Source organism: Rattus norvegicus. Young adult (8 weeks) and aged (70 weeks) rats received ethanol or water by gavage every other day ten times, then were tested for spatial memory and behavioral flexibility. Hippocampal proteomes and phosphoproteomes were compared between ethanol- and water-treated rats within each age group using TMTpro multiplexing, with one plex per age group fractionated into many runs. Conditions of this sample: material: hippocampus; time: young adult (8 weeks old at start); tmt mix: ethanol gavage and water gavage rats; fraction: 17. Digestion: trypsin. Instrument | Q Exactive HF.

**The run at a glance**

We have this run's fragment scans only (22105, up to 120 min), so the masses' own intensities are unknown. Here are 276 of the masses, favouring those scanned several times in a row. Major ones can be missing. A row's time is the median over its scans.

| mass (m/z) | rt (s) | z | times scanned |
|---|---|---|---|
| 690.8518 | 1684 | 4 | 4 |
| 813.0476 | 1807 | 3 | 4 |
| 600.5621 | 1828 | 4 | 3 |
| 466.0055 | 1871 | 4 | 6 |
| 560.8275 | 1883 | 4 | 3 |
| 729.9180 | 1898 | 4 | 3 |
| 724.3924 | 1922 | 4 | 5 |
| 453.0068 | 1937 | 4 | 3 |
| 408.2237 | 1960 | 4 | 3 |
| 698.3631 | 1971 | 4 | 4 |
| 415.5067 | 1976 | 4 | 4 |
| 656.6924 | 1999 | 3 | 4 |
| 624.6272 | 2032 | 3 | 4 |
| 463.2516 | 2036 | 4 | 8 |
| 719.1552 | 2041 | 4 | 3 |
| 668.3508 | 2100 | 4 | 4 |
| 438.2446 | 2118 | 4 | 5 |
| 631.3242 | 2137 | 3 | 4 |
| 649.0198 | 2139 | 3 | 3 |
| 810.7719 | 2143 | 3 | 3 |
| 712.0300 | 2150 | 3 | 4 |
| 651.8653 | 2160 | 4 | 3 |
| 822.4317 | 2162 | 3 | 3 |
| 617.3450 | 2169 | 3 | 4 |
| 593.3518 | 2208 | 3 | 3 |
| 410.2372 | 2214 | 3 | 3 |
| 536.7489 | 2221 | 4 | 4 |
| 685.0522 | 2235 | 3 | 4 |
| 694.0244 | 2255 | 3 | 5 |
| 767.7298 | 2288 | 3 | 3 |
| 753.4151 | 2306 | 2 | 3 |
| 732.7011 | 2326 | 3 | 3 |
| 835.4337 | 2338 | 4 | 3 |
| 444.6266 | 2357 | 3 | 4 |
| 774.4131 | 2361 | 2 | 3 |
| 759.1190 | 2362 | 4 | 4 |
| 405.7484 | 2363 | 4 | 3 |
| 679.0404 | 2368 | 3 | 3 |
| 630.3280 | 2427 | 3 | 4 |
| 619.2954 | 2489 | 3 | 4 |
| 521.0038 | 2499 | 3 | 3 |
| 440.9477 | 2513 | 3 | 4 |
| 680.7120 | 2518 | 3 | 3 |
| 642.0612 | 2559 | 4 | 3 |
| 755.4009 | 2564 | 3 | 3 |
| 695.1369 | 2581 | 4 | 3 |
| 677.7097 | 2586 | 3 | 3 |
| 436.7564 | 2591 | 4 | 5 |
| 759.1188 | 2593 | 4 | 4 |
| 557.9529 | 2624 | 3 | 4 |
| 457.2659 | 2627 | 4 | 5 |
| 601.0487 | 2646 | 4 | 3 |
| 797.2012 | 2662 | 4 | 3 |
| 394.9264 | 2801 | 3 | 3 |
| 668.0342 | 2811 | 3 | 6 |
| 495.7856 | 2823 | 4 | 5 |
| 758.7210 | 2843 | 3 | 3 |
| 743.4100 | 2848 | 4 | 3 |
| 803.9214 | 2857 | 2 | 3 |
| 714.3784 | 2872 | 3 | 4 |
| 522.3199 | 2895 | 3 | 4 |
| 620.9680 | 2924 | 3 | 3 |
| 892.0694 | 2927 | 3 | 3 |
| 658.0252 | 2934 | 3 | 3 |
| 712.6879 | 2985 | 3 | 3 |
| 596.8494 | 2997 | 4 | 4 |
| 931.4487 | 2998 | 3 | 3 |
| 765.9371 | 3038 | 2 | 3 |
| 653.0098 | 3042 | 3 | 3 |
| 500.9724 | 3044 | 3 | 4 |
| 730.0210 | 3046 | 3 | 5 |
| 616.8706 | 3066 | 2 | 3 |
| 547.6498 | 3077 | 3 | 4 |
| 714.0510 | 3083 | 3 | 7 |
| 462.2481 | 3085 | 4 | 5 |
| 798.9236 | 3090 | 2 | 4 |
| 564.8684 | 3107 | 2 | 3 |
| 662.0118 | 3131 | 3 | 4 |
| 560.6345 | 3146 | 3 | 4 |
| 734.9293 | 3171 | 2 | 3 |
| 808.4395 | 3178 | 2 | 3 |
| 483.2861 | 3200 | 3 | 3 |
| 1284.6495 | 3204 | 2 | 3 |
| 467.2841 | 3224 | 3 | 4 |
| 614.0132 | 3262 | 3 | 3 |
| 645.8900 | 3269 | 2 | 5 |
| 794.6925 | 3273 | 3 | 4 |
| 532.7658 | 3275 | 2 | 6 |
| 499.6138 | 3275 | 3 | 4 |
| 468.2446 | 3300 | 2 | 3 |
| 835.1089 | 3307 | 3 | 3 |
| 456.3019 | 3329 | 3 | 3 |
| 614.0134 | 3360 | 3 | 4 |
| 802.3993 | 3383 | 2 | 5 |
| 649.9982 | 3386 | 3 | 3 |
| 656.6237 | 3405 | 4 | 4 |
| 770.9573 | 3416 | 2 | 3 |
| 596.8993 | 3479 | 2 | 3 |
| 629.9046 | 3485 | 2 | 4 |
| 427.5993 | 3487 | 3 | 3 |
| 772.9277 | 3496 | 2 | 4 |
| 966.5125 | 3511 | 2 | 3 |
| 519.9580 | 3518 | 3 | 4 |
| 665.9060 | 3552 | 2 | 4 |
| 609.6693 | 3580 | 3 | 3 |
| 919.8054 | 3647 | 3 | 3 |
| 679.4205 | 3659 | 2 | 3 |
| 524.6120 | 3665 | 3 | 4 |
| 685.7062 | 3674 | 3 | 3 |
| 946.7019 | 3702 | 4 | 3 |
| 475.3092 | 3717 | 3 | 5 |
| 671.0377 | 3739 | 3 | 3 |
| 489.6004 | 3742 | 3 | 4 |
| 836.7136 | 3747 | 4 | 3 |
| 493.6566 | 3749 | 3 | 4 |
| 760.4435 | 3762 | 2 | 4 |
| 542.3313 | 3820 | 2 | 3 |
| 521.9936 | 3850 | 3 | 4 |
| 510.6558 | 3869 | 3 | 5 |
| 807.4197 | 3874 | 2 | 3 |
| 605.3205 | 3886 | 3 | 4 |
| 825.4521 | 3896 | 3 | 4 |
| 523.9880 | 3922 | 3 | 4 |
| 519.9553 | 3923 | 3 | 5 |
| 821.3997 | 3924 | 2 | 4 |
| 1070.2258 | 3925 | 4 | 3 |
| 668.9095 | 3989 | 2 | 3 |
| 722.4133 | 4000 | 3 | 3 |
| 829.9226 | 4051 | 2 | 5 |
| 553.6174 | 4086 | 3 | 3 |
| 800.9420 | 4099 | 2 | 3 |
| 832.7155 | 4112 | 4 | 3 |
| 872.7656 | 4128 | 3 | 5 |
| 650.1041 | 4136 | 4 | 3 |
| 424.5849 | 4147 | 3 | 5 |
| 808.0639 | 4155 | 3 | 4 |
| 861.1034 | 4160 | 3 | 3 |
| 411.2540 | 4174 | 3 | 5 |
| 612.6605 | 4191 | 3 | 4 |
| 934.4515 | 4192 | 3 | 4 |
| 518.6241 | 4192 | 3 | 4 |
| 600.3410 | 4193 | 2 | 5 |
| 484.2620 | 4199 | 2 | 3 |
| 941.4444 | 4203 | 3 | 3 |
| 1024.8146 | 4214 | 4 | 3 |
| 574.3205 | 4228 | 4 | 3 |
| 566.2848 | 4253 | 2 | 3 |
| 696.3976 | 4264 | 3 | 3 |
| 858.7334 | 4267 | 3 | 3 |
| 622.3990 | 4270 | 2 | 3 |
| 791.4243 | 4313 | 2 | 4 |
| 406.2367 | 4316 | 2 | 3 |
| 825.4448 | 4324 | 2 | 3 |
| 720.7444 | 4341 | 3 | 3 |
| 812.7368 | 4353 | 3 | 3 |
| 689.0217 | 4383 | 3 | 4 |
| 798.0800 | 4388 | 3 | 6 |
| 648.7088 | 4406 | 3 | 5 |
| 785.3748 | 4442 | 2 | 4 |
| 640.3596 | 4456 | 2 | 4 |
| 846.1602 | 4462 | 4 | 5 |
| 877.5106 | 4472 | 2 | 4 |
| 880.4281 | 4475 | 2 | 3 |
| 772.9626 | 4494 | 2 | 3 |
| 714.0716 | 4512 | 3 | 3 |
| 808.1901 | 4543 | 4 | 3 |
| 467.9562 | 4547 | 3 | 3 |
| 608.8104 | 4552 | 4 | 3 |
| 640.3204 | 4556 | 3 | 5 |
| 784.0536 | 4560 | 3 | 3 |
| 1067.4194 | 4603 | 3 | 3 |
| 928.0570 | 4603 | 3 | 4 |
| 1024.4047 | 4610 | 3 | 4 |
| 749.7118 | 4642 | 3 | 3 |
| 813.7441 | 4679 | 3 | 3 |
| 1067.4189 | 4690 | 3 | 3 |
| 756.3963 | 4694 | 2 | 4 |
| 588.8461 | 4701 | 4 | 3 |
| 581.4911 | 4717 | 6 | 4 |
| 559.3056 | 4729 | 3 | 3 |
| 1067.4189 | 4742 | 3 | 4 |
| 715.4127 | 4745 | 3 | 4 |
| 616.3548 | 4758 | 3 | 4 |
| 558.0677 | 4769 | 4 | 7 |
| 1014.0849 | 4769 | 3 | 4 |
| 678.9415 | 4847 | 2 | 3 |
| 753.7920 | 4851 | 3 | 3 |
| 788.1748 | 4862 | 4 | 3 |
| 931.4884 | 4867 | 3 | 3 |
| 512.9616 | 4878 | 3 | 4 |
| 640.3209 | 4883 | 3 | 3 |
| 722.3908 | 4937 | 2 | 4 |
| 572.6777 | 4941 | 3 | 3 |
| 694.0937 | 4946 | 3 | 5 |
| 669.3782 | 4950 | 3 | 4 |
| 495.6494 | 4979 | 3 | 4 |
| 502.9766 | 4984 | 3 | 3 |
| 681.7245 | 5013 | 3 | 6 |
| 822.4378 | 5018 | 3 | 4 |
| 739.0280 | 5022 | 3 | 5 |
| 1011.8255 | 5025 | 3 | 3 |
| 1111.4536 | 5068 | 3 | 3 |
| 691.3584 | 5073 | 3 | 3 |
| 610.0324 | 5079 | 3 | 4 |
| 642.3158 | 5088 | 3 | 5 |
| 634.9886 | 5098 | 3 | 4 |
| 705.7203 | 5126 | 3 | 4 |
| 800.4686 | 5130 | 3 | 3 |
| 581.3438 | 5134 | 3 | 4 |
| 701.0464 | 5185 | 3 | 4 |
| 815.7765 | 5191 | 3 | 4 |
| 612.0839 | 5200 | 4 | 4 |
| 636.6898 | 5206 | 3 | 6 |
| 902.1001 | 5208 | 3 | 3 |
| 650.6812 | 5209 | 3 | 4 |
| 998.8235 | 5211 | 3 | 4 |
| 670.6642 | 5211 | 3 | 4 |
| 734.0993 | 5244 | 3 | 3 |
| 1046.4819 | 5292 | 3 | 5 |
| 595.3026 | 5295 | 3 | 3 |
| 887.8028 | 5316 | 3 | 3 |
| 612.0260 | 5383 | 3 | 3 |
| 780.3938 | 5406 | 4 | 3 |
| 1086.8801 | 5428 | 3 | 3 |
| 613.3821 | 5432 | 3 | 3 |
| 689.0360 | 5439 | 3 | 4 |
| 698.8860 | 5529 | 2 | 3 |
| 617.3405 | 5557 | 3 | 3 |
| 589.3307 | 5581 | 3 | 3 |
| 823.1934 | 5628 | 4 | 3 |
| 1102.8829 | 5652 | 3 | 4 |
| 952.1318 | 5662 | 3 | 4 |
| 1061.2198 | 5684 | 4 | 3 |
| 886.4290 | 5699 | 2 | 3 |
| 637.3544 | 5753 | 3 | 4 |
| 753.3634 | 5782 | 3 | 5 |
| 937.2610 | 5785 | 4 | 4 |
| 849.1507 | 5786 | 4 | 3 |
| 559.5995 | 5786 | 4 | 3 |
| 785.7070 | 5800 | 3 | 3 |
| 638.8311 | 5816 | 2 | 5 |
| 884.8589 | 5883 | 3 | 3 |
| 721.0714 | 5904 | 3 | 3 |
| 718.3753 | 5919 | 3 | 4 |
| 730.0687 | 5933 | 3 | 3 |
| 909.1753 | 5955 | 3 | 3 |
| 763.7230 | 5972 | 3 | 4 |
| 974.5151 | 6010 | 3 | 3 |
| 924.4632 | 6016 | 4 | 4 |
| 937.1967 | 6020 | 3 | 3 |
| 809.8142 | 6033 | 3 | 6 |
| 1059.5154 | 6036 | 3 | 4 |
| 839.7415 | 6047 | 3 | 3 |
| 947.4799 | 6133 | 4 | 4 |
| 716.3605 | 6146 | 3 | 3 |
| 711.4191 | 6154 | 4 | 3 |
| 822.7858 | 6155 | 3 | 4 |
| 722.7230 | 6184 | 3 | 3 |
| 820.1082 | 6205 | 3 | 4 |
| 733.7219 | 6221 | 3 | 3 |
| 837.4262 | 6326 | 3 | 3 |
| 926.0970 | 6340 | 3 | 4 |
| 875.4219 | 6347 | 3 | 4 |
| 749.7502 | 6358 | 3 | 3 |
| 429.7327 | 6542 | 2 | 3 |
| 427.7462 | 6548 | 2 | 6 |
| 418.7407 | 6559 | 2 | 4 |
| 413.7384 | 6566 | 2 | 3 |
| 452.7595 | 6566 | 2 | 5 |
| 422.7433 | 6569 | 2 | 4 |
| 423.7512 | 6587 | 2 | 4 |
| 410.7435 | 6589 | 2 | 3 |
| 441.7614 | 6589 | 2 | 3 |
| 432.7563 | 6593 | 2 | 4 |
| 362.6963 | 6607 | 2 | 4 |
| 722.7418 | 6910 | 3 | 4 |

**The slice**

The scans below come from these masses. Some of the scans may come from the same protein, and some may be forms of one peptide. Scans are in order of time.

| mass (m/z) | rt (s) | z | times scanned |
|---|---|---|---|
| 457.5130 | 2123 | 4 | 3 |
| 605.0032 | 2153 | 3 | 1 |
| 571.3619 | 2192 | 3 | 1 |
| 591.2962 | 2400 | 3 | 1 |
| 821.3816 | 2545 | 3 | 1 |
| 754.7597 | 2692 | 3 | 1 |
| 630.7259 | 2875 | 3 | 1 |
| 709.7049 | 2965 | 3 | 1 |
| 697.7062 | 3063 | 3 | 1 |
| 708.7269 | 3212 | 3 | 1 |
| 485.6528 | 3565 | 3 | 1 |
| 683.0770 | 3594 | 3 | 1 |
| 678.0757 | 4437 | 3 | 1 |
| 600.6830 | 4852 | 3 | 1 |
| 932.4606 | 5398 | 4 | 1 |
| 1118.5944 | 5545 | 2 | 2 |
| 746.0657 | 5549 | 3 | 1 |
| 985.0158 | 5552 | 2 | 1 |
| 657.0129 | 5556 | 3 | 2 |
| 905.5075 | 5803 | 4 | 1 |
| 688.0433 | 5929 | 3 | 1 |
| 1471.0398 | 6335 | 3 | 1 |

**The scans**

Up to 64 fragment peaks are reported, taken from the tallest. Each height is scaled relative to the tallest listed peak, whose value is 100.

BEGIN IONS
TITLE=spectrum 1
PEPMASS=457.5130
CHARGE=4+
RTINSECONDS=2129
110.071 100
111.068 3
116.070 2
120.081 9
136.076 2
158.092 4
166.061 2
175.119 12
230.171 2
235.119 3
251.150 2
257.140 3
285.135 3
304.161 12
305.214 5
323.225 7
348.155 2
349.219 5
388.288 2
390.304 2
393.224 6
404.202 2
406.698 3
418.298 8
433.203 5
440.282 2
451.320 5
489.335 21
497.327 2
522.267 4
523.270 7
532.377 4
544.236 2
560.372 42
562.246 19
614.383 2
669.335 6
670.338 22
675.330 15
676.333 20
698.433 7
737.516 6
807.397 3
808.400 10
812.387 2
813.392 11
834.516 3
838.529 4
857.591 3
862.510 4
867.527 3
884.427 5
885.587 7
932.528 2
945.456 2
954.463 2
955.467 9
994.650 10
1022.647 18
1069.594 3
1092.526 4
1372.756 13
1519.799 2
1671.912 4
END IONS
Top hit: [TMTpro]-K[TMTpro]FHHFEAFR (0.90)
Source protein: Clavesin-2 (Clvs2, A6JUQ6)
Peak identities: 175.119 = y1; 393.224 = y3; 522.267 = y4; 669.335 = y5; 737.516 = b1; 158.092 = y1-17; 348.155 = int. FEA; 110.071 = H immonium; 120.081 = F immonium; 305.214 = intact tag

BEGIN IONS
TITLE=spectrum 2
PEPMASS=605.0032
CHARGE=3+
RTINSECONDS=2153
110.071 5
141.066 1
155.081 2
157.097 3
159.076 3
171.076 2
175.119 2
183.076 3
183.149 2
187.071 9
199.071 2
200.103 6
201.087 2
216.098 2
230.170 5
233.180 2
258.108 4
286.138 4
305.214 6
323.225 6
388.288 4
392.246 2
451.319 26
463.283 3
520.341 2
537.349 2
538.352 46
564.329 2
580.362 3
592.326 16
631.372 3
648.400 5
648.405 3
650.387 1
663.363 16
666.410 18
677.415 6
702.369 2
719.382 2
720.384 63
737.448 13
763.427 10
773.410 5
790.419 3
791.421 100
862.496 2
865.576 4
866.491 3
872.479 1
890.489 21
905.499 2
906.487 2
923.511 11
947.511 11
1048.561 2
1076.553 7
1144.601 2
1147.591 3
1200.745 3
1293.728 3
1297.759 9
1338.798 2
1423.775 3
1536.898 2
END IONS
Top hit: [TMTpro]-SAEAGAVGEAQSK[TMTpro] (0.99)
Source protein: ATP-dependent RNA helicase DHX29 (Dhx29, D3ZHW0)
Peak identities: 451.319 = y1; 538.352 = y2; 666.410 = y3; 737.448 = y4; 866.491 = y5; 923.511 = y6; 392.246 = b1; 463.283 = b2; 592.326 = b3; 663.363 = b4; 720.384 = b5; 791.421 = b6; 890.489 = b7; 947.511 = b8; 1076.553 = b9; 1147.591 = b10; 520.341 = y2-18; 648.400 = y3-18; 905.499 = y6-18; 906.487 = y6-17; 702.369 = b5-18; 773.410 = b6-18; 872.479 = b7-18; 564.329 = a3; 763.427 = a6; 862.496 = a7; 1048.561 = a9; 157.097 = int. VG; 159.076 = int. GE-28; 183.076 = int. AE-18; 187.071 = int. GE; 200.103 = int. AQ; 201.087 = int. AE; 216.098 = int. QS; 258.108 = int. EAG; 286.138 = int. VGE; 305.214 = intact tag

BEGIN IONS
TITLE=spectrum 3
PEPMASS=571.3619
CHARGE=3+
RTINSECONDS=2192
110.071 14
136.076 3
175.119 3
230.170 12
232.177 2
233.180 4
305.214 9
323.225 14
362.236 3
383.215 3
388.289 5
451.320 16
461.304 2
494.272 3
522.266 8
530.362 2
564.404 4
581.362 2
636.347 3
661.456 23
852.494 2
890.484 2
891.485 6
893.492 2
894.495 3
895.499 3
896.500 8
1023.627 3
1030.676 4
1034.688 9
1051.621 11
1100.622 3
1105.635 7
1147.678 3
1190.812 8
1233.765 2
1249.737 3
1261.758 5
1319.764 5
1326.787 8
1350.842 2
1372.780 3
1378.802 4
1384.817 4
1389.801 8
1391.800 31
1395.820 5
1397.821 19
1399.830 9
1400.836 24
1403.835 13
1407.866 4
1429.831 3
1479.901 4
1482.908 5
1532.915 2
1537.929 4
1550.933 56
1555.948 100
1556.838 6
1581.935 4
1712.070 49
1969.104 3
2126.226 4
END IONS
Top hit: [TMTpro]-GC[Carbamidomethyl]PK[TMTpro]PIK[TMTpro] (0.90)
Source protein: Probable ATP-dependent RNA helicase DDX46 (Ddx46, Q62780)
Peak identities: 451.320 = y1; 564.404 = y2; 661.456 = y3; 1190.812 = y5; 1350.842 = y6; 362.236 = b1; 522.266 = b2; 1051.621 = b4; 1261.758 = b6; 494.272 = a2; 1023.627 = a4; 1233.765 = a6; 1712.070 = precursor; 305.214 = intact tag

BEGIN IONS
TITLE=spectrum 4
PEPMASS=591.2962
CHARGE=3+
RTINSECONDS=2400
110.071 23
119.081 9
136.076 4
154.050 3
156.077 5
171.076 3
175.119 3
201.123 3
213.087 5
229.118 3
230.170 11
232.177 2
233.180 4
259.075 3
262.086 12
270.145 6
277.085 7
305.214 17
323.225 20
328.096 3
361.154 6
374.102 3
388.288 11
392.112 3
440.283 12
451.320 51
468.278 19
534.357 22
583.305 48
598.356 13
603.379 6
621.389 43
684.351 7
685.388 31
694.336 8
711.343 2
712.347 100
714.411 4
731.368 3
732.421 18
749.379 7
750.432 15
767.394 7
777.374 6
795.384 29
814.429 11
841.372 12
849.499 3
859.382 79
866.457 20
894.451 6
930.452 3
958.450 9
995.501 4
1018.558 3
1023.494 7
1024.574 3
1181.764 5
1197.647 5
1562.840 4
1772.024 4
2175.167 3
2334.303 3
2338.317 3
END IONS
Top hit: [TMTpro]-YDEM[Oxidation]VESM[Oxidation]K[TMTpro] (0.99)
Source protein: 14-3-3 protein epsilon (Ywhae, P62260)
Peak identities: 451.320 = y1; 598.356 = y2; 685.388 = y3; 814.429 = y4; 468.278 = b1; 583.305 = b2; 712.347 = b3; 859.382 = b4; 958.450 = b5; 534.357 = y2-64; 621.389 = y3-64; 750.432 = y4-64; 849.499 = y5-64; 694.336 = b3-18; 795.384 = b4-64; 841.372 = b4-18; 894.451 = b5-64; 1023.494 = b6-64; 440.283 = a1; 684.351 = a3; 930.452 = a5; 201.123 = int. VE-28; 229.118 = int. VE; 259.075 = int. EM[Oxidation]-18; 277.085 = int. EM[Oxidation]; 374.102 = int. DEM[Oxidation]-18; 392.112 = int. DEM[Oxidation]; 136.076 = Y immonium; 305.214 = intact tag

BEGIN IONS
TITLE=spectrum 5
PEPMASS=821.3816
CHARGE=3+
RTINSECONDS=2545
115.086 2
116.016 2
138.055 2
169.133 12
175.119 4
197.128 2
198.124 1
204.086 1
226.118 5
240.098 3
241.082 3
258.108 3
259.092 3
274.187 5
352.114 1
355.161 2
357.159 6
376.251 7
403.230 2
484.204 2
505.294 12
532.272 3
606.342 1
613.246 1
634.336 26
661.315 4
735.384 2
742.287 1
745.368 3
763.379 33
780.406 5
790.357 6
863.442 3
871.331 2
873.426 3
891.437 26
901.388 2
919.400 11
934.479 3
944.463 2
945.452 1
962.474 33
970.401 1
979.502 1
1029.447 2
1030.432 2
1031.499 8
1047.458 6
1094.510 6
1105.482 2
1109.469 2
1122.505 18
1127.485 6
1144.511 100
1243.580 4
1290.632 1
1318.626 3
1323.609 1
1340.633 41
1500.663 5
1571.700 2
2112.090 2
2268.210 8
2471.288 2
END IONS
Top hit: [TMTpro]-AEEEQAC[Carbamidomethyl]PVPQEEEEEVR (0.99)
Source protein: Adiponectin receptor 1 (Adipor1, Q6P746)
Peak identities: 175.119 = y1; 274.187 = y2; 403.230 = y3; 532.272 = y4; 661.315 = y5; 790.357 = y6; 919.400 = y7; 1047.458 = y8; 1144.511 = y9; 1243.580 = y10; 1340.633 = y11; 1500.663 = y12; 1571.700 = y13; 376.251 = b1; 505.294 = b2; 634.336 = b3; 763.379 = b4; 891.437 = b5; 962.474 = b6; 1122.505 = b7; 1318.626 = b9; 901.388 = y7-18; 1029.447 = y8-18; 1030.432 = y8-17; 1127.485 = y9-17; 1323.609 = y11-17; 745.368 = b4-18; 873.426 = b5-18; 944.463 = b6-18; 945.452 = b6-17; 1105.482 = b7-17; 606.342 = a3; 735.384 = a4; 863.442 = a5; 934.479 = a6; 1094.510 = a7; 1290.632 = a9; 169.133 = int. PV-28; 197.128 = int. PV; 198.124 = int. PQ-28; 226.118 = int. PQ; 240.098 = int. EQ-18; 241.082 = int. EE-18; 258.108 = int. EQ; 259.092 = int. EE; 355.161 = int. PQE; 357.159 = int. C[Carbamidomethyl]PV; 484.204 = int. PQEE; 613.246 = int. PQEEE; 742.287 = int. PQEEEE

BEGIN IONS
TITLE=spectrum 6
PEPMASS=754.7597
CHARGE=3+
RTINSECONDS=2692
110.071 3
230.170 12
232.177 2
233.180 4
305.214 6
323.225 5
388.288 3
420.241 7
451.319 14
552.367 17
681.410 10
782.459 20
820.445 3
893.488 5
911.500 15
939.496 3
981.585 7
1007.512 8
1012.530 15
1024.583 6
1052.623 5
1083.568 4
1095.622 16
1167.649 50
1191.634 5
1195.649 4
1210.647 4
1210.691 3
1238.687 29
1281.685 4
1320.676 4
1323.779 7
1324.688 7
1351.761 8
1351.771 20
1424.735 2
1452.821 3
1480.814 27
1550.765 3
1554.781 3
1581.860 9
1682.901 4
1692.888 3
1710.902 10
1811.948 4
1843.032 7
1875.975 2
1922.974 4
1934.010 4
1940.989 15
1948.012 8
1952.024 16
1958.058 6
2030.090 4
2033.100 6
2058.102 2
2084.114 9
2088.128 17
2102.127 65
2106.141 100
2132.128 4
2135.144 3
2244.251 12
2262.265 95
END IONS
Top hit: [TMTpro]-DK[TMTpro]EADALETETK[TMTpro] (0.99)
Source protein: Pleckstrin homology-like domain family B member 1 (Phldb1, Q63312)
Peak identities: 451.319 = y1; 552.367 = y2; 681.410 = y3; 782.459 = y4; 911.500 = y5; 1024.583 = y6; 1095.622 = y7; 1210.647 = y8; 1281.685 = y9; 1843.032 = y11; 420.241 = b1; 981.585 = b3; 1052.623 = b4; 1167.649 = b5; 1238.687 = b6; 1351.771 = b7; 1480.814 = b8; 1581.860 = b9; 1710.902 = b10; 1811.948 = b11; 893.488 = y5-18; 1692.888 = b10-18; 1210.691 = a6; 1323.779 = a7; 1452.821 = a8; 1682.901 = a10; 2262.265 = precursor; 305.214 = intact tag

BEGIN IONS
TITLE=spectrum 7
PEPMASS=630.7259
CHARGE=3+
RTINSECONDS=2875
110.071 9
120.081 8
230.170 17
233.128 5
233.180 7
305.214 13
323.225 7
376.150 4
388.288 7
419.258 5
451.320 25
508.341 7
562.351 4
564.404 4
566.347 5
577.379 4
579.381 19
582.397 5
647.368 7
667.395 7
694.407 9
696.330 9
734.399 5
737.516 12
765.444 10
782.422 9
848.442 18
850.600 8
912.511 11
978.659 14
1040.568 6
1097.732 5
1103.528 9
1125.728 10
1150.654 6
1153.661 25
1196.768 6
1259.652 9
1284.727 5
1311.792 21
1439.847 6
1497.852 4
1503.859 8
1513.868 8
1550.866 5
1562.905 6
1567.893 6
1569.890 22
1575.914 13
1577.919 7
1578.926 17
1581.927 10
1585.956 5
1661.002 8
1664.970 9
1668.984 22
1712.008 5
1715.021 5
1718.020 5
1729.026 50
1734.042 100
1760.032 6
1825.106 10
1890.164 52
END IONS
Top hit: [TMTpro]-K[TMTpro]IQFADQK[TMTpro] (0.99)
Source protein: Adenosylhomocysteinase-like 2 (Ahcyl2, A0A8I6ABA9)
Peak identities: 451.320 = y1; 579.381 = y2; 694.407 = y3; 765.444 = y4; 912.511 = y5; 1040.568 = y6; 1153.661 = y7; 737.516 = b1; 850.600 = b2; 978.659 = b3; 1125.728 = b4; 1196.768 = b5; 1311.792 = b6; 1439.847 = b7; 562.351 = y2-17; 1097.732 = a4; 1890.164 = precursor; 120.081 = F immonium; 305.214 = intact tag

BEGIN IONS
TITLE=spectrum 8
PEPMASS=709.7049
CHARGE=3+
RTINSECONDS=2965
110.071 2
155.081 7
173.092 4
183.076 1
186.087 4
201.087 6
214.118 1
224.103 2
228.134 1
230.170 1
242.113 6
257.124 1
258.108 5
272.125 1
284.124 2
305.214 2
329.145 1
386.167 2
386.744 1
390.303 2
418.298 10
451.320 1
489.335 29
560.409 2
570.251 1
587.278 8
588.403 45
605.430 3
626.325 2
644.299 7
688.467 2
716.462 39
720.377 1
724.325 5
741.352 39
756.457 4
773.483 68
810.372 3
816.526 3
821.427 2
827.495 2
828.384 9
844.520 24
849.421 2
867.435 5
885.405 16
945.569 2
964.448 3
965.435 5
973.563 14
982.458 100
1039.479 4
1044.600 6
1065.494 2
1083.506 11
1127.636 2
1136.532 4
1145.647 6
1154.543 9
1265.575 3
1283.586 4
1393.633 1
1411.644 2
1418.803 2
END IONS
Top hit: [TMTpro]-IAVQGAEATPGSPGPARED (0.99)
Source protein: non-specific serine/threonine protein kinase (Mast3, A0A8I6A5R8)
Peak identities: 587.278 = y5; 644.299 = y6; 741.352 = y7; 828.384 = y8; 885.405 = y9; 982.458 = y10; 1083.506 = y11; 1154.543 = y12; 1283.586 = y13; 1411.644 = y15; 418.298 = b1; 489.335 = b2; 588.403 = b3; 716.462 = b4; 773.483 = b5; 844.520 = b6; 973.563 = b7; 1044.600 = b8; 1145.647 = b9; 570.251 = y5-17; 724.325 = y7-17; 810.372 = y8-18; 964.448 = y10-18; 965.435 = y10-17; 1065.494 = y11-18; 1136.532 = y12-18; 1265.575 = y13-18; 1393.633 = y15-18; 756.457 = b5-17; 827.495 = b6-17; 1127.636 = b9-18; 390.303 = a1; 560.409 = a3; 688.467 = a4; 816.526 = a6; 945.569 = a7; 155.081 = int. PG; 173.092 = int. AT; 183.076 = int. AE-18; 186.087 = int. QG; 201.087 = int. AE; 224.103 = int. PGS-18; 228.134 = int. VQ; 242.113 = int. PGS; 257.124 = int. QGA; 258.108 = int. GAE; 272.125 = int. AEA; 329.145 = int. GAEA; 386.167 = int. QGAE; 305.214 = intact tag

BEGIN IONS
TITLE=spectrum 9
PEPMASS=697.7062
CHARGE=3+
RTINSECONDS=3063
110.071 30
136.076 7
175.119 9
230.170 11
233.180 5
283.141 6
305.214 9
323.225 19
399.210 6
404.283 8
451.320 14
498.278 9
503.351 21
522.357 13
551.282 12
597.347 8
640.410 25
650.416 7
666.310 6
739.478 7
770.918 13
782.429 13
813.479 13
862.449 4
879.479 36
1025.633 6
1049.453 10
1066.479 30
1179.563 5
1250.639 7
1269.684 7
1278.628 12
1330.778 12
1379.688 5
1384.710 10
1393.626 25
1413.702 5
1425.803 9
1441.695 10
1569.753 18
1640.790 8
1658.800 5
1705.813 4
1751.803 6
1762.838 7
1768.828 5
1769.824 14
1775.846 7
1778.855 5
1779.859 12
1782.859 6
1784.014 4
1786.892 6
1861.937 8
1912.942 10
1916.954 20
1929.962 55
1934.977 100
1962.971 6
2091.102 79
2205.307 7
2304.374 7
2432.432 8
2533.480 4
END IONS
Top hit: [TMTpro]-MDDREDLVYQAK[TMTpro] (0.99)
Source protein: 14-3-3 protein epsilon (Ywhae, P62260)
Peak identities: 451.320 = y1; 522.357 = y2; 650.416 = y3; 813.479 = y4; 1025.633 = y6; 1425.803 = y9; 770.918 = y10^2; 551.282 = b2; 666.310 = b3; 1066.479 = b6; 1179.563 = b7; 1278.628 = b8; 1441.695 = b9; 1569.753 = b10; 1640.790 = b11; 1049.453 = b6-17; 1250.639 = a8; 1413.702 = a9; 2091.102 = precursor; 136.076 = Y immonium; 305.214 = intact tag

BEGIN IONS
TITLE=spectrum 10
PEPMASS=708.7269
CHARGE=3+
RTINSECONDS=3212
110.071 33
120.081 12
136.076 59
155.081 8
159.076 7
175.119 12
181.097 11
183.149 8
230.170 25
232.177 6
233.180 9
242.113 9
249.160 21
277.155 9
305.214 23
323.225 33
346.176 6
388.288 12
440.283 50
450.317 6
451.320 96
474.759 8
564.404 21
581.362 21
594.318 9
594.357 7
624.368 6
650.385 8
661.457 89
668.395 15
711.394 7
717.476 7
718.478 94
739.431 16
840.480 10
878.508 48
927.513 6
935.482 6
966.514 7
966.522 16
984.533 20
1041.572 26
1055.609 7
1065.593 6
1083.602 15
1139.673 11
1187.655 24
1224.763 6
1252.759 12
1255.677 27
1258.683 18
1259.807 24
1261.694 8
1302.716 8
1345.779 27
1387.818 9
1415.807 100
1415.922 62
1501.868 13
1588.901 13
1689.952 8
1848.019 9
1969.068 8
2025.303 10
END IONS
Top hit: [TMTpro]-YLSATSGVYC[Carbamidomethyl]GPLK[TMTpro] (0.99)
Source protein: ATP-dependent RNA helicase SUPV3L1, mitochondrial (Supv3l1, Q5EBA1)
Peak identities: 451.320 = y1; 564.404 = y2; 661.457 = y3; 718.478 = y4; 878.508 = y5; 1041.572 = y6; 581.362 = b2; 668.395 = b3; 739.431 = b4; 840.480 = b5; 927.513 = b6; 984.533 = b7; 1083.602 = b8; 650.385 = b3-18; 966.522 = b7-18; 1065.593 = b8-18; 440.283 = a1; 1055.609 = a8; 155.081 = int. GP; 159.076 = int. SA; 136.076 = Y immonium; 305.214 = intact tag

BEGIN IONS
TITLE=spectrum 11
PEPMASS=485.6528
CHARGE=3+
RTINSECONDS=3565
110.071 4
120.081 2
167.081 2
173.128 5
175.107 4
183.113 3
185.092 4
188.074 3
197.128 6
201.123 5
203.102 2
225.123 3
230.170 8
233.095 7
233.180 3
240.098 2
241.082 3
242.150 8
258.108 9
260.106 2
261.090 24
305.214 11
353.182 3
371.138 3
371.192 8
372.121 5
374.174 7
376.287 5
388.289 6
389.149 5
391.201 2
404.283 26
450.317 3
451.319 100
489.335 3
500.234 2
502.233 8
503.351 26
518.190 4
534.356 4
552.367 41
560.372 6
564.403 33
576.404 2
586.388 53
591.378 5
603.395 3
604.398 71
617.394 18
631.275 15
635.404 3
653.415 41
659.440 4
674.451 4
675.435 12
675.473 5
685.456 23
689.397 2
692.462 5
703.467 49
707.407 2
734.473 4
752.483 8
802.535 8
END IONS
Top hit: [TMTpro]-VVTVVTTK[TMTpro] (0.99)
Source protein: Probable ATP-dependent RNA helicase DDX46 (Ddx46, Q62780)
Peak identities: 451.319 = y1; 552.367 = y2; 653.415 = y3; 752.483 = y4; 404.283 = b1; 503.351 = b2; 604.398 = b3; 703.467 = b4; 802.535 = b5; 534.356 = y2-18; 635.404 = y3-18; 734.473 = y4-18; 586.388 = b3-18; 685.456 = b4-18; 376.287 = a1; 576.404 = a3; 675.473 = a4; 173.128 = int. VT-28; 175.107 = int. TT-28; 183.113 = int. VT-18; 185.092 = int. TT-18; 201.123 = int. VT; 203.102 = int. TT; 305.214 = intact tag

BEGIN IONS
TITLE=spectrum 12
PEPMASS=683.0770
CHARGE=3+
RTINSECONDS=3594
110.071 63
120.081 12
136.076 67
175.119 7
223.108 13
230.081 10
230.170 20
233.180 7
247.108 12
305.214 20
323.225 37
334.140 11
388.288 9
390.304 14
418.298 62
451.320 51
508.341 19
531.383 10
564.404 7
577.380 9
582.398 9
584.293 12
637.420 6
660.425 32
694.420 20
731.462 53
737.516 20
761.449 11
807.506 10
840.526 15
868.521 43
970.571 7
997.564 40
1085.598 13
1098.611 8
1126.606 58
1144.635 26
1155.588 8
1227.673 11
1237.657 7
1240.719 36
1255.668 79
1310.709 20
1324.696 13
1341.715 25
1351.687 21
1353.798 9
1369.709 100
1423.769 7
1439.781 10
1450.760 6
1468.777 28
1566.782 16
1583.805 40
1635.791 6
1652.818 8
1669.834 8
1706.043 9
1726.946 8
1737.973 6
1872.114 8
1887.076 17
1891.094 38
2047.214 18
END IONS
Top hit: [TMTpro]-K[TMTpro]PQYDIWGK[TMTpro] (0.99)
Source protein: Adenylate cyclase type 8 (Adcy8, P40146)
Peak identities: 451.320 = y1; 508.341 = y2; 694.420 = y3; 807.506 = y4; 1085.598 = y6; 1310.709 = y8; 737.516 = b1; 1240.719 = b5; 1353.798 = b6; 2047.214 = precursor; 136.076 = Y immonium; 305.214 = intact tag

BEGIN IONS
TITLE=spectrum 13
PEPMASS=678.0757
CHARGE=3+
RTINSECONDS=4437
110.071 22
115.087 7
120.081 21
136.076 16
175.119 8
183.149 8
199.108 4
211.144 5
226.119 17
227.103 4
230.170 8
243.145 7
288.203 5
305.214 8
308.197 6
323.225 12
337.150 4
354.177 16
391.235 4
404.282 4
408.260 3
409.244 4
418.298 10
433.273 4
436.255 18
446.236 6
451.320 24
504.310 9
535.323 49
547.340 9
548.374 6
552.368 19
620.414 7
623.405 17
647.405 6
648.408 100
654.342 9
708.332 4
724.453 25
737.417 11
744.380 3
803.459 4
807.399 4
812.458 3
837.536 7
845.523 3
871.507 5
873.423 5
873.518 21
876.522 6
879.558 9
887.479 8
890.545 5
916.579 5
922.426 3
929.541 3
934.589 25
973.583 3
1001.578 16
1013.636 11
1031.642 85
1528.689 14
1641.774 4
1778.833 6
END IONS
Top hit: [TMTpro]-MVIPQQPPLTATK[TMTpro] (0.99)
Source protein: Lipoma-preferred partner homolog (Lpp, Q5XI07)
Peak identities: 451.320 = y1; 552.368 = y2; 623.405 = y3; 724.453 = y4; 837.536 = y5; 934.589 = y6; 1031.642 = y7; 436.255 = b1; 535.323 = b2; 648.408 = b3; 873.518 = b5; 1001.578 = b6; 916.579 = y6-18; 1013.636 = y7-18; 408.260 = a1; 620.414 = a3; 845.523 = a5; 973.583 = a6; 183.149 = int. IP-28; 211.144 = int. IP; 226.119 = int. PQ; 308.197 = int. PPL; 354.177 = int. PQQ; 409.244 = int. PPLT; 305.214 = intact tag

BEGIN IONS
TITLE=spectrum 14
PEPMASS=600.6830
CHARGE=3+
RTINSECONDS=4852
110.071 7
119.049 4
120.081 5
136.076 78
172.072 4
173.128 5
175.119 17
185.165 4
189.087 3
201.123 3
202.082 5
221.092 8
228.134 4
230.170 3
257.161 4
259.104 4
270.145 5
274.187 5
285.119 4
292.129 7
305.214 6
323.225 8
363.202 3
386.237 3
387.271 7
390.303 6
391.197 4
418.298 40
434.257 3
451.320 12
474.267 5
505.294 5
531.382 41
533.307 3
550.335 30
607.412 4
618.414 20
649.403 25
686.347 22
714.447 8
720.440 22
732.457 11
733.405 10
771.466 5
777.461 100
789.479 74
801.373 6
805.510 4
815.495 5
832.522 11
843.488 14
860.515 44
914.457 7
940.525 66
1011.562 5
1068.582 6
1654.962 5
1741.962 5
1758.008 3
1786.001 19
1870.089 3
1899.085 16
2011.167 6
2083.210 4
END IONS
Top hit: [TMTpro]-LISNGAYGAVYLVR (0.99)
Source protein: non-specific serine/threonine protein kinase (Mast3, A0A8I6A5R8)
Peak identities: 175.119 = y1; 274.187 = y2; 387.271 = y3; 550.335 = y4; 649.403 = y5; 720.440 = y6; 777.461 = y7; 940.525 = y8; 1011.562 = y9; 1068.582 = y10; 418.298 = b1; 531.382 = b2; 618.414 = b3; 732.457 = b4; 789.479 = b5; 860.515 = b6; 257.161 = y2-17; 533.307 = y4-17; 714.447 = b4-18; 771.466 = b5-18; 843.488 = b6-17; 390.303 = a1; 832.522 = a6; 172.072 = int. NG; 173.128 = int. IS-28; 201.123 = int. IS; 202.082 = int. SN; 221.092 = int. YG; 228.134 = int. GAV; 259.104 = int. SNG; 292.129 = int. GAY; 391.197 = int. YGAV; 136.076 = Y immonium; 305.214 = intact tag

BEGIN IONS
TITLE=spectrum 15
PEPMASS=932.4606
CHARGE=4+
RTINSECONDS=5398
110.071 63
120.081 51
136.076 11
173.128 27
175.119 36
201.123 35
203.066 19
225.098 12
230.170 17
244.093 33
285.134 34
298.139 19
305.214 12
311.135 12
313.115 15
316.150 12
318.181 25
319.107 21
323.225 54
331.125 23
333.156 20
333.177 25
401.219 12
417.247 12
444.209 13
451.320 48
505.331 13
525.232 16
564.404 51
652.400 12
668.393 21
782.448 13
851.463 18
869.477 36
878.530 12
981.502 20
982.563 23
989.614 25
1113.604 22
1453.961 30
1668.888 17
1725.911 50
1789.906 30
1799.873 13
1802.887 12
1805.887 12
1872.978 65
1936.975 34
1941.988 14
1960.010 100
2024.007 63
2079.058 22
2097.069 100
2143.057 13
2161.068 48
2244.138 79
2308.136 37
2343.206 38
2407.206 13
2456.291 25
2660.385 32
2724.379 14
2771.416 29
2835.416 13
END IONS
Top hit: none found

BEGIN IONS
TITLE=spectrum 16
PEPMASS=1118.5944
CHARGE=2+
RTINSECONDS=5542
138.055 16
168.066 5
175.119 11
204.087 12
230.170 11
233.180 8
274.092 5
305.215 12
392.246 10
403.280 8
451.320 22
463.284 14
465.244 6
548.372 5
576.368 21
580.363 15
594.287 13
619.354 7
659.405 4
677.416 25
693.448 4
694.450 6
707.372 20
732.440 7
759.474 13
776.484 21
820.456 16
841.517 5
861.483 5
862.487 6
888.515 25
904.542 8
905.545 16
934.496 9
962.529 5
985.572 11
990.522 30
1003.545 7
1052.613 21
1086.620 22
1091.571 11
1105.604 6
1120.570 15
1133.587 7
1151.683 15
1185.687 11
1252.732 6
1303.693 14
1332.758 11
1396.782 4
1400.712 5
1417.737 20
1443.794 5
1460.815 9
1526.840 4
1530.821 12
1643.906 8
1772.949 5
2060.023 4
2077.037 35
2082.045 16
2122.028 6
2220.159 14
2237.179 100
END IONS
Top hit: [TMTpro]-C[Carbamidomethyl]ELINGIEDESVALTLR (0.90)
Source protein: Hyaluronan and proteoglycan link protein 2 (Hapln2, Q9ESM2)
Peak identities: 175.119 = y1; 759.474 = y7; 888.515 = y8; 1003.545 = y9; 465.244 = b1; 594.287 = b2; 707.372 = b3; 820.456 = b4; 934.496 = b5; 305.215 = intact tag
Probably mixed in: [TMTpro]-SALTVQFVTGSFIEK[TMTpro] (2+), giving 451.320 = y1; 463.284 = b2; 576.368 = b3; 580.363 = y2; 677.416 = b4; 693.448 = y3; 776.484 = b5; 904.542 = b6

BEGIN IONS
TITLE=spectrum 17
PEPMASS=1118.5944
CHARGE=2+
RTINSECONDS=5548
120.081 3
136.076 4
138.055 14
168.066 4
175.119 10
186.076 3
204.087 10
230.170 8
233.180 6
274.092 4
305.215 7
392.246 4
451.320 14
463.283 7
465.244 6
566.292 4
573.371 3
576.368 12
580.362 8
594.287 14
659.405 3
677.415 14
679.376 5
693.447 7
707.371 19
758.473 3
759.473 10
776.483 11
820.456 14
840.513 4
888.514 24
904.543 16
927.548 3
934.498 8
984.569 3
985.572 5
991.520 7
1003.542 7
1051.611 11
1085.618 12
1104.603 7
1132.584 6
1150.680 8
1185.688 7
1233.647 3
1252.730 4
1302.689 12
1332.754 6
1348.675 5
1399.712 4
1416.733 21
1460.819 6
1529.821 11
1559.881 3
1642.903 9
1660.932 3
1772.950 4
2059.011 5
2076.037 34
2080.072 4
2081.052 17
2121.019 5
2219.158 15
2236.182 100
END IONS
Same precursor as scan 16 and at about the same time. Shared peaks include that scan's b2, b3, b4, b5, y1, y7, y8 and y9.
Top hit: [TMTpro]-C[Carbamidomethyl]ELINGIEDESVALTLR (0.99)
Source protein: Hyaluronan and proteoglycan link protein 2 (Hapln2, Q9ESM2)
Peak identities: 175.119 = y1; 573.371 = y5; 759.473 = y7; 888.514 = y8; 1003.542 = y9; 1132.584 = y10; 1302.689 = y12; 1416.733 = y13; 1529.821 = y14; 1642.903 = y15; 465.244 = b1; 594.287 = b2; 707.371 = b3; 820.456 = b4; 934.498 = b5; 991.520 = b6; 1104.603 = b7; 1233.647 = b8; 1348.675 = b9; 1399.712 = y13-17; 566.292 = a2; 679.376 = a3; 2236.182 = precursor; 305.215 = intact tag
Probably mixed in: [TMTpro]-SALTVQFVTGSFIEK[TMTpro] (2+), giving 451.320 = y1; 463.283 = b2; 576.368 = b3; 580.362 = y2; 677.415 = b4; 693.447 = y3; 776.483 = b5; 840.513 = y4; 904.543 = b6; 927.548 = y5; 984.569 = y6; 1051.611 = b7; 1085.618 = y7; 1150.680 = b8

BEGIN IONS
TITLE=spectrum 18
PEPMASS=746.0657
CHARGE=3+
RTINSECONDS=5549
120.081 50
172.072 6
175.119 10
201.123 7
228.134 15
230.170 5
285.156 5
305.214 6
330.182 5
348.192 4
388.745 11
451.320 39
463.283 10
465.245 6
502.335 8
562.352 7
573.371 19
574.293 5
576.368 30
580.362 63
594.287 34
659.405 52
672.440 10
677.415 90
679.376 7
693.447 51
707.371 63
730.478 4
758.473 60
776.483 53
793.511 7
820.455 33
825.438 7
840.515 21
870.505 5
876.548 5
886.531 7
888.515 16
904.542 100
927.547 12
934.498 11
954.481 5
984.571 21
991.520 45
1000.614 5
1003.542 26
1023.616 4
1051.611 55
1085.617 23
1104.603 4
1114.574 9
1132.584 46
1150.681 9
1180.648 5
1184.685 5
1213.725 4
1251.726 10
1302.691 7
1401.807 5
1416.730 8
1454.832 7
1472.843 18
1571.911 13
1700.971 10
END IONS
Same neutral mass as scan 16, at another charge and at about the same time. Recurring here: scan 16's b1, b2, b3, b4, b5, y1, y8 and y9.
Top hit: [TMTpro]-C[Carbamidomethyl]ELINGIEDESVALTLR (0.99)
Source protein: Hyaluronan and proteoglycan link protein 2 (Hapln2, Q9ESM2)
Peak identities: 175.119 = y1; 502.335 = y4; 573.371 = y5; 672.440 = y6; 888.515 = y8; 1003.542 = y9; 1132.584 = y10; 1302.691 = y12; 1416.730 = y13; 465.245 = b1; 594.287 = b2; 707.371 = b3; 820.455 = b4; 934.498 = b5; 991.520 = b6; 1104.603 = b7; 870.505 = y8-18; 1114.574 = y10-18; 679.376 = a3; 285.156 = int. ING; 305.214 = intact tag

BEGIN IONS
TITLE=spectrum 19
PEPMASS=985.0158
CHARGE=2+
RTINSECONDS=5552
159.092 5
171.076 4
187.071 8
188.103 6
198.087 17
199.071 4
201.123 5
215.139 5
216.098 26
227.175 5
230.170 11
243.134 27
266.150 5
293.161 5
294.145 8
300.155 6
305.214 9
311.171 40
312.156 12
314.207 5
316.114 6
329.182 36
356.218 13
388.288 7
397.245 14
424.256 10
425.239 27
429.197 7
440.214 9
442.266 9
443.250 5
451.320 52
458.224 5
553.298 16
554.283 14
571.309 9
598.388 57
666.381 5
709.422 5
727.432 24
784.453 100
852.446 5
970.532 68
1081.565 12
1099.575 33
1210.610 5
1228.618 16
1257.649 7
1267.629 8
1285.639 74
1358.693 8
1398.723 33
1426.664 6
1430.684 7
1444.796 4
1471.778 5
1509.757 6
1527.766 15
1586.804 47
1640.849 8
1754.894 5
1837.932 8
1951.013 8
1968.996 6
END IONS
Top hit: QSILELGEEWGEFK[TMTpro] (0.99)
Source protein: Branched-chain-amino-acid aminotransferase, cytosolic (Bcat1, P54690)
Peak identities: 451.320 = y1; 598.388 = y2; 727.432 = y3; 784.453 = y4; 970.532 = y5; 1099.575 = y6; 1228.618 = y7; 1285.639 = y8; 1398.723 = y9; 1527.766 = y10; 1640.849 = y11; 216.098 = b2; 329.182 = b3; 442.266 = b4; 571.309 = b5; 709.422 = y3-18; 1081.565 = y6-18; 1210.610 = y7-18; 1267.629 = y8-18; 1509.757 = y10-18; 198.087 = b2-18; 199.071 = b2-17; 311.171 = b3-18; 312.156 = b3-17; 424.256 = b4-18; 425.239 = b4-17; 553.298 = b5-18; 554.283 = b5-17; 666.381 = b6-18; 852.446 = b8-18; 188.103 = a2; 187.071 = int. GE; 201.123 = int. SI; 215.139 = int. LE-28; 227.175 = int. IL; 243.134 = int. LE; 300.155 = int. ELG; 314.207 = int. SIL; 316.114 = int. GEE; 356.218 = int. ILE; 429.197 = int. ELGE; 443.250 = int. SILE; 159.092 = W immonium; 305.214 = intact tag

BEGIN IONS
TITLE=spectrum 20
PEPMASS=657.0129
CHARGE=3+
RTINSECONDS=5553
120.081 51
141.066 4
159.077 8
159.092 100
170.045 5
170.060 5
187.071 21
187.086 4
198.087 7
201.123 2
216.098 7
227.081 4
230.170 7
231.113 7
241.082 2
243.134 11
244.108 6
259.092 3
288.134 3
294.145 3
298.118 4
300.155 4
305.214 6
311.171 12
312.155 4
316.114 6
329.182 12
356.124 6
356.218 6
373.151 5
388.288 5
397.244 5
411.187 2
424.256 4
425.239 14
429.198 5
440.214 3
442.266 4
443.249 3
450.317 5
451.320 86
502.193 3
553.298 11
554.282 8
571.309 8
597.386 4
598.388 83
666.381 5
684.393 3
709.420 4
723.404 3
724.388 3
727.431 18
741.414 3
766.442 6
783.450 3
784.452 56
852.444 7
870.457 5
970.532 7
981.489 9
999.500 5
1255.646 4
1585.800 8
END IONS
The same neutral mass as scan 19, in a different charge state and at about the same time. Recurring here: that scan's b3, b4, b5, y1, y2, y3, y4 and y5.
Top hit: QSILELGEEWGEFK[TMTpro] (0.99)
Source protein: Branched-chain-amino-acid aminotransferase, cytosolic (Bcat1, P54690)
Peak identities: 451.320 = y1; 598.388 = y2; 727.431 = y3; 784.452 = y4; 970.532 = y5; 216.098 = b2; 329.182 = b3; 442.266 = b4; 571.309 = b5; 684.393 = b6; 741.414 = b7; 870.457 = b8; 999.500 = b9; 709.420 = y3-18; 766.442 = y4-18; 198.087 = b2-18; 311.171 = b3-18; 312.155 = b3-17; 424.256 = b4-18; 425.239 = b4-17; 553.298 = b5-18; 554.282 = b5-17; 666.381 = b6-18; 723.404 = b7-18; 724.388 = b7-17; 852.444 = b8-18; 981.489 = b9-18; 159.077 = int. GE-28; 187.071 = int. GE; 201.123 = int. SI; 241.082 = int. EE-18; 243.134 = int. LE; 244.108 = int. WG; 259.092 = int. EE; 300.155 = int. ELG; 316.114 = int. GEE; 356.218 = int. ILE; 373.151 = int. EWG; 429.198 = int. ELGE; 443.249 = int. SILE; 502.193 = int. GEEW; 120.081 = F immonium; 159.092 = W immonium; 305.214 = intact tag

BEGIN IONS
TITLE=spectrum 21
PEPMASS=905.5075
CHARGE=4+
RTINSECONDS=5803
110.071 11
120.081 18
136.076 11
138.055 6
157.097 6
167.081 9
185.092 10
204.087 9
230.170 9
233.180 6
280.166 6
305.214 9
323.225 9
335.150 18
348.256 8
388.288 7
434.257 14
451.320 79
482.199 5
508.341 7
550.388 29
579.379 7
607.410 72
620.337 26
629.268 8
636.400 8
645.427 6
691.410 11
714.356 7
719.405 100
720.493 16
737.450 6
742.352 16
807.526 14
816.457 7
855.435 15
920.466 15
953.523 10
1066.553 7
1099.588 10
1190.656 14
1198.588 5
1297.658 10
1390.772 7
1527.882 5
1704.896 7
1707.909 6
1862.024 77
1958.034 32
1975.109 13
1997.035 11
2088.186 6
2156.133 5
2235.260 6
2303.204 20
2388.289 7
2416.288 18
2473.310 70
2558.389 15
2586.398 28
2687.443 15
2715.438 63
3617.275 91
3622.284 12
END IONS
Top hit: [TMTpro]-EWVPYSTSASLYIRPTFIGIEPSLGVK[TMTpro] (0.99)
Source protein: Branched-chain-amino-acid aminotransferase, cytosolic (Bcat1, P54690)
Peak identities: 451.320 = y1; 550.388 = y2; 607.410 = y3; 720.493 = y4; 807.526 = y5; 434.257 = b1; 620.337 = b2; 719.405 = b3; 816.457 = b4; 1066.553 = b6; 1958.034 = b14; 2156.133 = b16; 2303.204 = b17; 2416.288 = b18; 2473.310 = b19; 2586.398 = b20; 2715.438 = b21; 691.410 = a3; 2388.289 = a18; 2558.389 = a20; 2687.443 = a21; 157.097 = int. GV; 167.081 = int. PS-18; 185.092 = int. PS; 120.081 = F immonium; 136.076 = Y immonium; 305.214 = intact tag

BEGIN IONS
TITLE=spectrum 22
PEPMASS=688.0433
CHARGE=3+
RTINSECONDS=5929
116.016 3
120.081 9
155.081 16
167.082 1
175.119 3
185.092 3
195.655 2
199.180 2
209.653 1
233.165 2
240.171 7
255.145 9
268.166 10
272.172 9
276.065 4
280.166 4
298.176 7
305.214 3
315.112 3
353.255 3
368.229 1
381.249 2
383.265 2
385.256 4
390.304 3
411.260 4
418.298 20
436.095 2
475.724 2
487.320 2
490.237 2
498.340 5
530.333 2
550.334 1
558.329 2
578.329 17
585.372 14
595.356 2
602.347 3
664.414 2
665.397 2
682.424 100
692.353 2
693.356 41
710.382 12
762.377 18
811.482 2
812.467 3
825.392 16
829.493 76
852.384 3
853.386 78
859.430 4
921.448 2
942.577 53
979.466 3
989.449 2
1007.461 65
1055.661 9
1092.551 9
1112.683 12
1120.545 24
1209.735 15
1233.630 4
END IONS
Top hit: [TMTpro]-LC[Carbamidomethyl]DC[Carbamidomethyl]PGLIFPSLLPR (0.99)
Source protein: Guanine nucleotide-binding protein-like 1 (Gnl1, Q6MG06)
Peak identities: 175.119 = y1; 272.172 = y2; 385.256 = y3; 498.340 = y4; 585.372 = y5; 682.424 = y6; 829.493 = y7; 942.577 = y8; 1055.661 = y9; 1112.683 = y10; 1209.735 = y11; 418.298 = b1; 578.329 = b2; 693.356 = b3; 853.386 = b4; 1007.461 = b6; 1120.545 = b7; 1233.630 = b8; 255.145 = y2-17; 368.229 = y3-17; 664.414 = y6-18; 665.397 = y6-17; 811.482 = y7-18; 812.467 = y7-17; 989.449 = b6-18; 390.304 = a1; 550.334 = a2; 825.392 = a4; 979.466 = a6; 1092.551 = a7; 155.081 = int. PG; 167.082 = int. PS-18; 185.092 = int. PS; 268.166 = int. PGL; 276.065 = int. C[Carbamidomethyl]D; 280.166 = int. PSL-18; 298.176 = int. PSL; 315.112 = int. C[Carbamidomethyl]PG; 381.249 = int. PGLI; 411.260 = int. PSLL; 436.095 = int. C[Carbamidomethyl]DC[Carbamidomethyl]; 120.081 = F immonium; 305.214 = intact tag

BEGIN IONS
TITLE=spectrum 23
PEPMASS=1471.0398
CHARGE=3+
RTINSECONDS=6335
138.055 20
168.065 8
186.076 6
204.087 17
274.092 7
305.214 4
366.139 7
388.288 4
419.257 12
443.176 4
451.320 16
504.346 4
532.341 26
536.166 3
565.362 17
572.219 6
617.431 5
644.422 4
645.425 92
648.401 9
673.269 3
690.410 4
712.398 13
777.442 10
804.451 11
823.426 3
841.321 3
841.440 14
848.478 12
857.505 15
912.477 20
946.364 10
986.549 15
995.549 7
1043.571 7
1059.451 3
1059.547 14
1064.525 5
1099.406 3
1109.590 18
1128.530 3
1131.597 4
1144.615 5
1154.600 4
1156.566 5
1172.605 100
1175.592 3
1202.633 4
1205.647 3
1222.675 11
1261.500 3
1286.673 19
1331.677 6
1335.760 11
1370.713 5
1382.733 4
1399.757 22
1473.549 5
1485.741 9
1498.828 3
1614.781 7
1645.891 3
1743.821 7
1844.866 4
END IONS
Top hit: [TMTpro]-NILPDEGEPTDEETTGDISDSMDFVLLNFAEM[Oxidation]NK[TMTpro] (0.99)
Source protein: Vacuolar protein sorting-associated protein 35 (Vps35, A0A8I6AI89)
Peak identities: 451.320 = y1; 565.362 = y2; 712.398 = y3; 841.440 = y4; 912.477 = y5; 1059.547 = y6; 1286.673 = y8; 1399.757 = y9; 1498.828 = y10; 1645.891 = y11; 419.257 = b1; 532.341 = b2; 645.425 = b3; 857.505 = b5; 986.549 = b6; 1043.571 = b7; 1172.605 = b8; 1370.713 = b10; 1485.741 = b11; 1614.781 = b12; 1743.821 = b13; 1844.866 = b14; 648.401 = y3-64; 777.442 = y4-64; 823.426 = y4-18; 848.478 = y5-64; 995.549 = y6-64; 1109.590 = y7-64; 1156.566 = y7-17; 1222.675 = y8-64; 1335.760 = y9-64; 1382.733 = y9-17; 1154.600 = b8-18; 504.346 = a2; 617.431 = a3; 1144.615 = a8; 443.176 = int. EPTD; 572.219 = int. PTDEE; 673.269 = int. PTDEET; 305.214 = intact tag

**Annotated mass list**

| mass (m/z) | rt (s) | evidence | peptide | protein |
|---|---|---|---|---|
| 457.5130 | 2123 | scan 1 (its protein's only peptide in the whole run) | [TMTpro]-K[TMTpro]FHHFEAFR | Clvs2 (rests on one peptide) |
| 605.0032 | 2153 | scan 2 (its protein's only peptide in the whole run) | [TMTpro]-SAEAGAVGEAQSK[TMTpro] | Dhx29 (rests on one peptide) |
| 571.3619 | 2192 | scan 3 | [TMTpro]-GC[Carbamidomethyl]PK[TMTpro]PIK[TMTpro] | Ddx46 |
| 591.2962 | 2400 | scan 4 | [TMTpro]-YDEM[Oxidation]VESM[Oxidation]K[TMTpro] | Ywhae |
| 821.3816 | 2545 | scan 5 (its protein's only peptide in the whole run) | [TMTpro]-AEEEQAC[Carbamidomethyl]PVPQEEEEEVR | Adipor1 (rests on one peptide) |
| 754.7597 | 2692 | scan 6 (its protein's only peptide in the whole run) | [TMTpro]-DK[TMTpro]EADALETETK[TMTpro] | Phldb1 (rests on one peptide) |
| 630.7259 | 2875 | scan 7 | [TMTpro]-K[TMTpro]IQFADQK[TMTpro] | Ahcyl2 |
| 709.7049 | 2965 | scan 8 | [TMTpro]-IAVQGAEATPGSPGPARED | Mast3 |
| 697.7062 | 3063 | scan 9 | [TMTpro]-MDDREDLVYQAK[TMTpro] | Ywhae |
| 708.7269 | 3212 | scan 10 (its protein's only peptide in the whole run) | [TMTpro]-YLSATSGVYC[Carbamidomethyl]GPLK[TMTpro] | Supv3l1 (rests on one peptide) |
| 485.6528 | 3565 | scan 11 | [TMTpro]-VVTVVTTK[TMTpro] | Ddx46 |
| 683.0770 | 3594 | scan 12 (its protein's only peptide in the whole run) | [TMTpro]-K[TMTpro]PQYDIWGK[TMTpro] | Adcy8 (rests on one peptide) |
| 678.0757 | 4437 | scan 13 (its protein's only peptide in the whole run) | [TMTpro]-MVIPQQPPLTATK[TMTpro] | Lpp (rests on one peptide) |
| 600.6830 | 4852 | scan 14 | [TMTpro]-LISNGAYGAVYLVR | Mast3 |
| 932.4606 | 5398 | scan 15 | unlabelled | - |
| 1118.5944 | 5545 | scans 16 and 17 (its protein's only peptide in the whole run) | [TMTpro]-C[Carbamidomethyl]ELINGIEDESVALTLR | Hapln2 (rests on one peptide) |
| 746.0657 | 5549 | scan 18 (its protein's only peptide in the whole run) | [TMTpro]-C[Carbamidomethyl]ELINGIEDESVALTLR | Hapln2 (rests on one peptide) |
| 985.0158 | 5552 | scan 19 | QSILELGEEWGEFK[TMTpro] | Bcat1 |
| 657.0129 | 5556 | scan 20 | QSILELGEEWGEFK[TMTpro] | Bcat1 |
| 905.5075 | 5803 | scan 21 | [TMTpro]-EWVPYSTSASLYIRPTFIGIEPSLGVK[TMTpro] | Bcat1 |
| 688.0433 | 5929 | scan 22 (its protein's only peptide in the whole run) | [TMTpro]-LC[Carbamidomethyl]DC[Carbamidomethyl]PGLIFPSLLPR | Gnl1 (rests on one peptide) |
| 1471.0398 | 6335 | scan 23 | [TMTpro]-NILPDEGEPTDEETTGDISDSMDFVLLNFAEM[Oxidation]NK[TMTpro] | Vps35 |

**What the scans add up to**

- Scans 3 and 11: 2 peptides of Probable ATP-dependent RNA helicase DDX46 (Ddx46, Q62780). These scans cover residues 264-271 and 366-372 of its 1032 residues.
- Scans 4 and 9: 2 peptides of 14-3-3 protein epsilon (Ywhae, P62260). These scans cover residues 1-12 and 20-28 of its 255 residues.
- Scans 8 and 14: 2 peptides of non-specific serine/threonine protein kinase (Mast3, A0A8I6A5R8). These scans cover residues 403-416 and 1312-1330 of its 1330 residues.
- Scans 19, 20 and 21: 2 peptides of Branched-chain-amino-acid aminotransferase, cytosolic (Bcat1, P54690). These scans cover residues 175-201 and 317-330 of its 411 residues.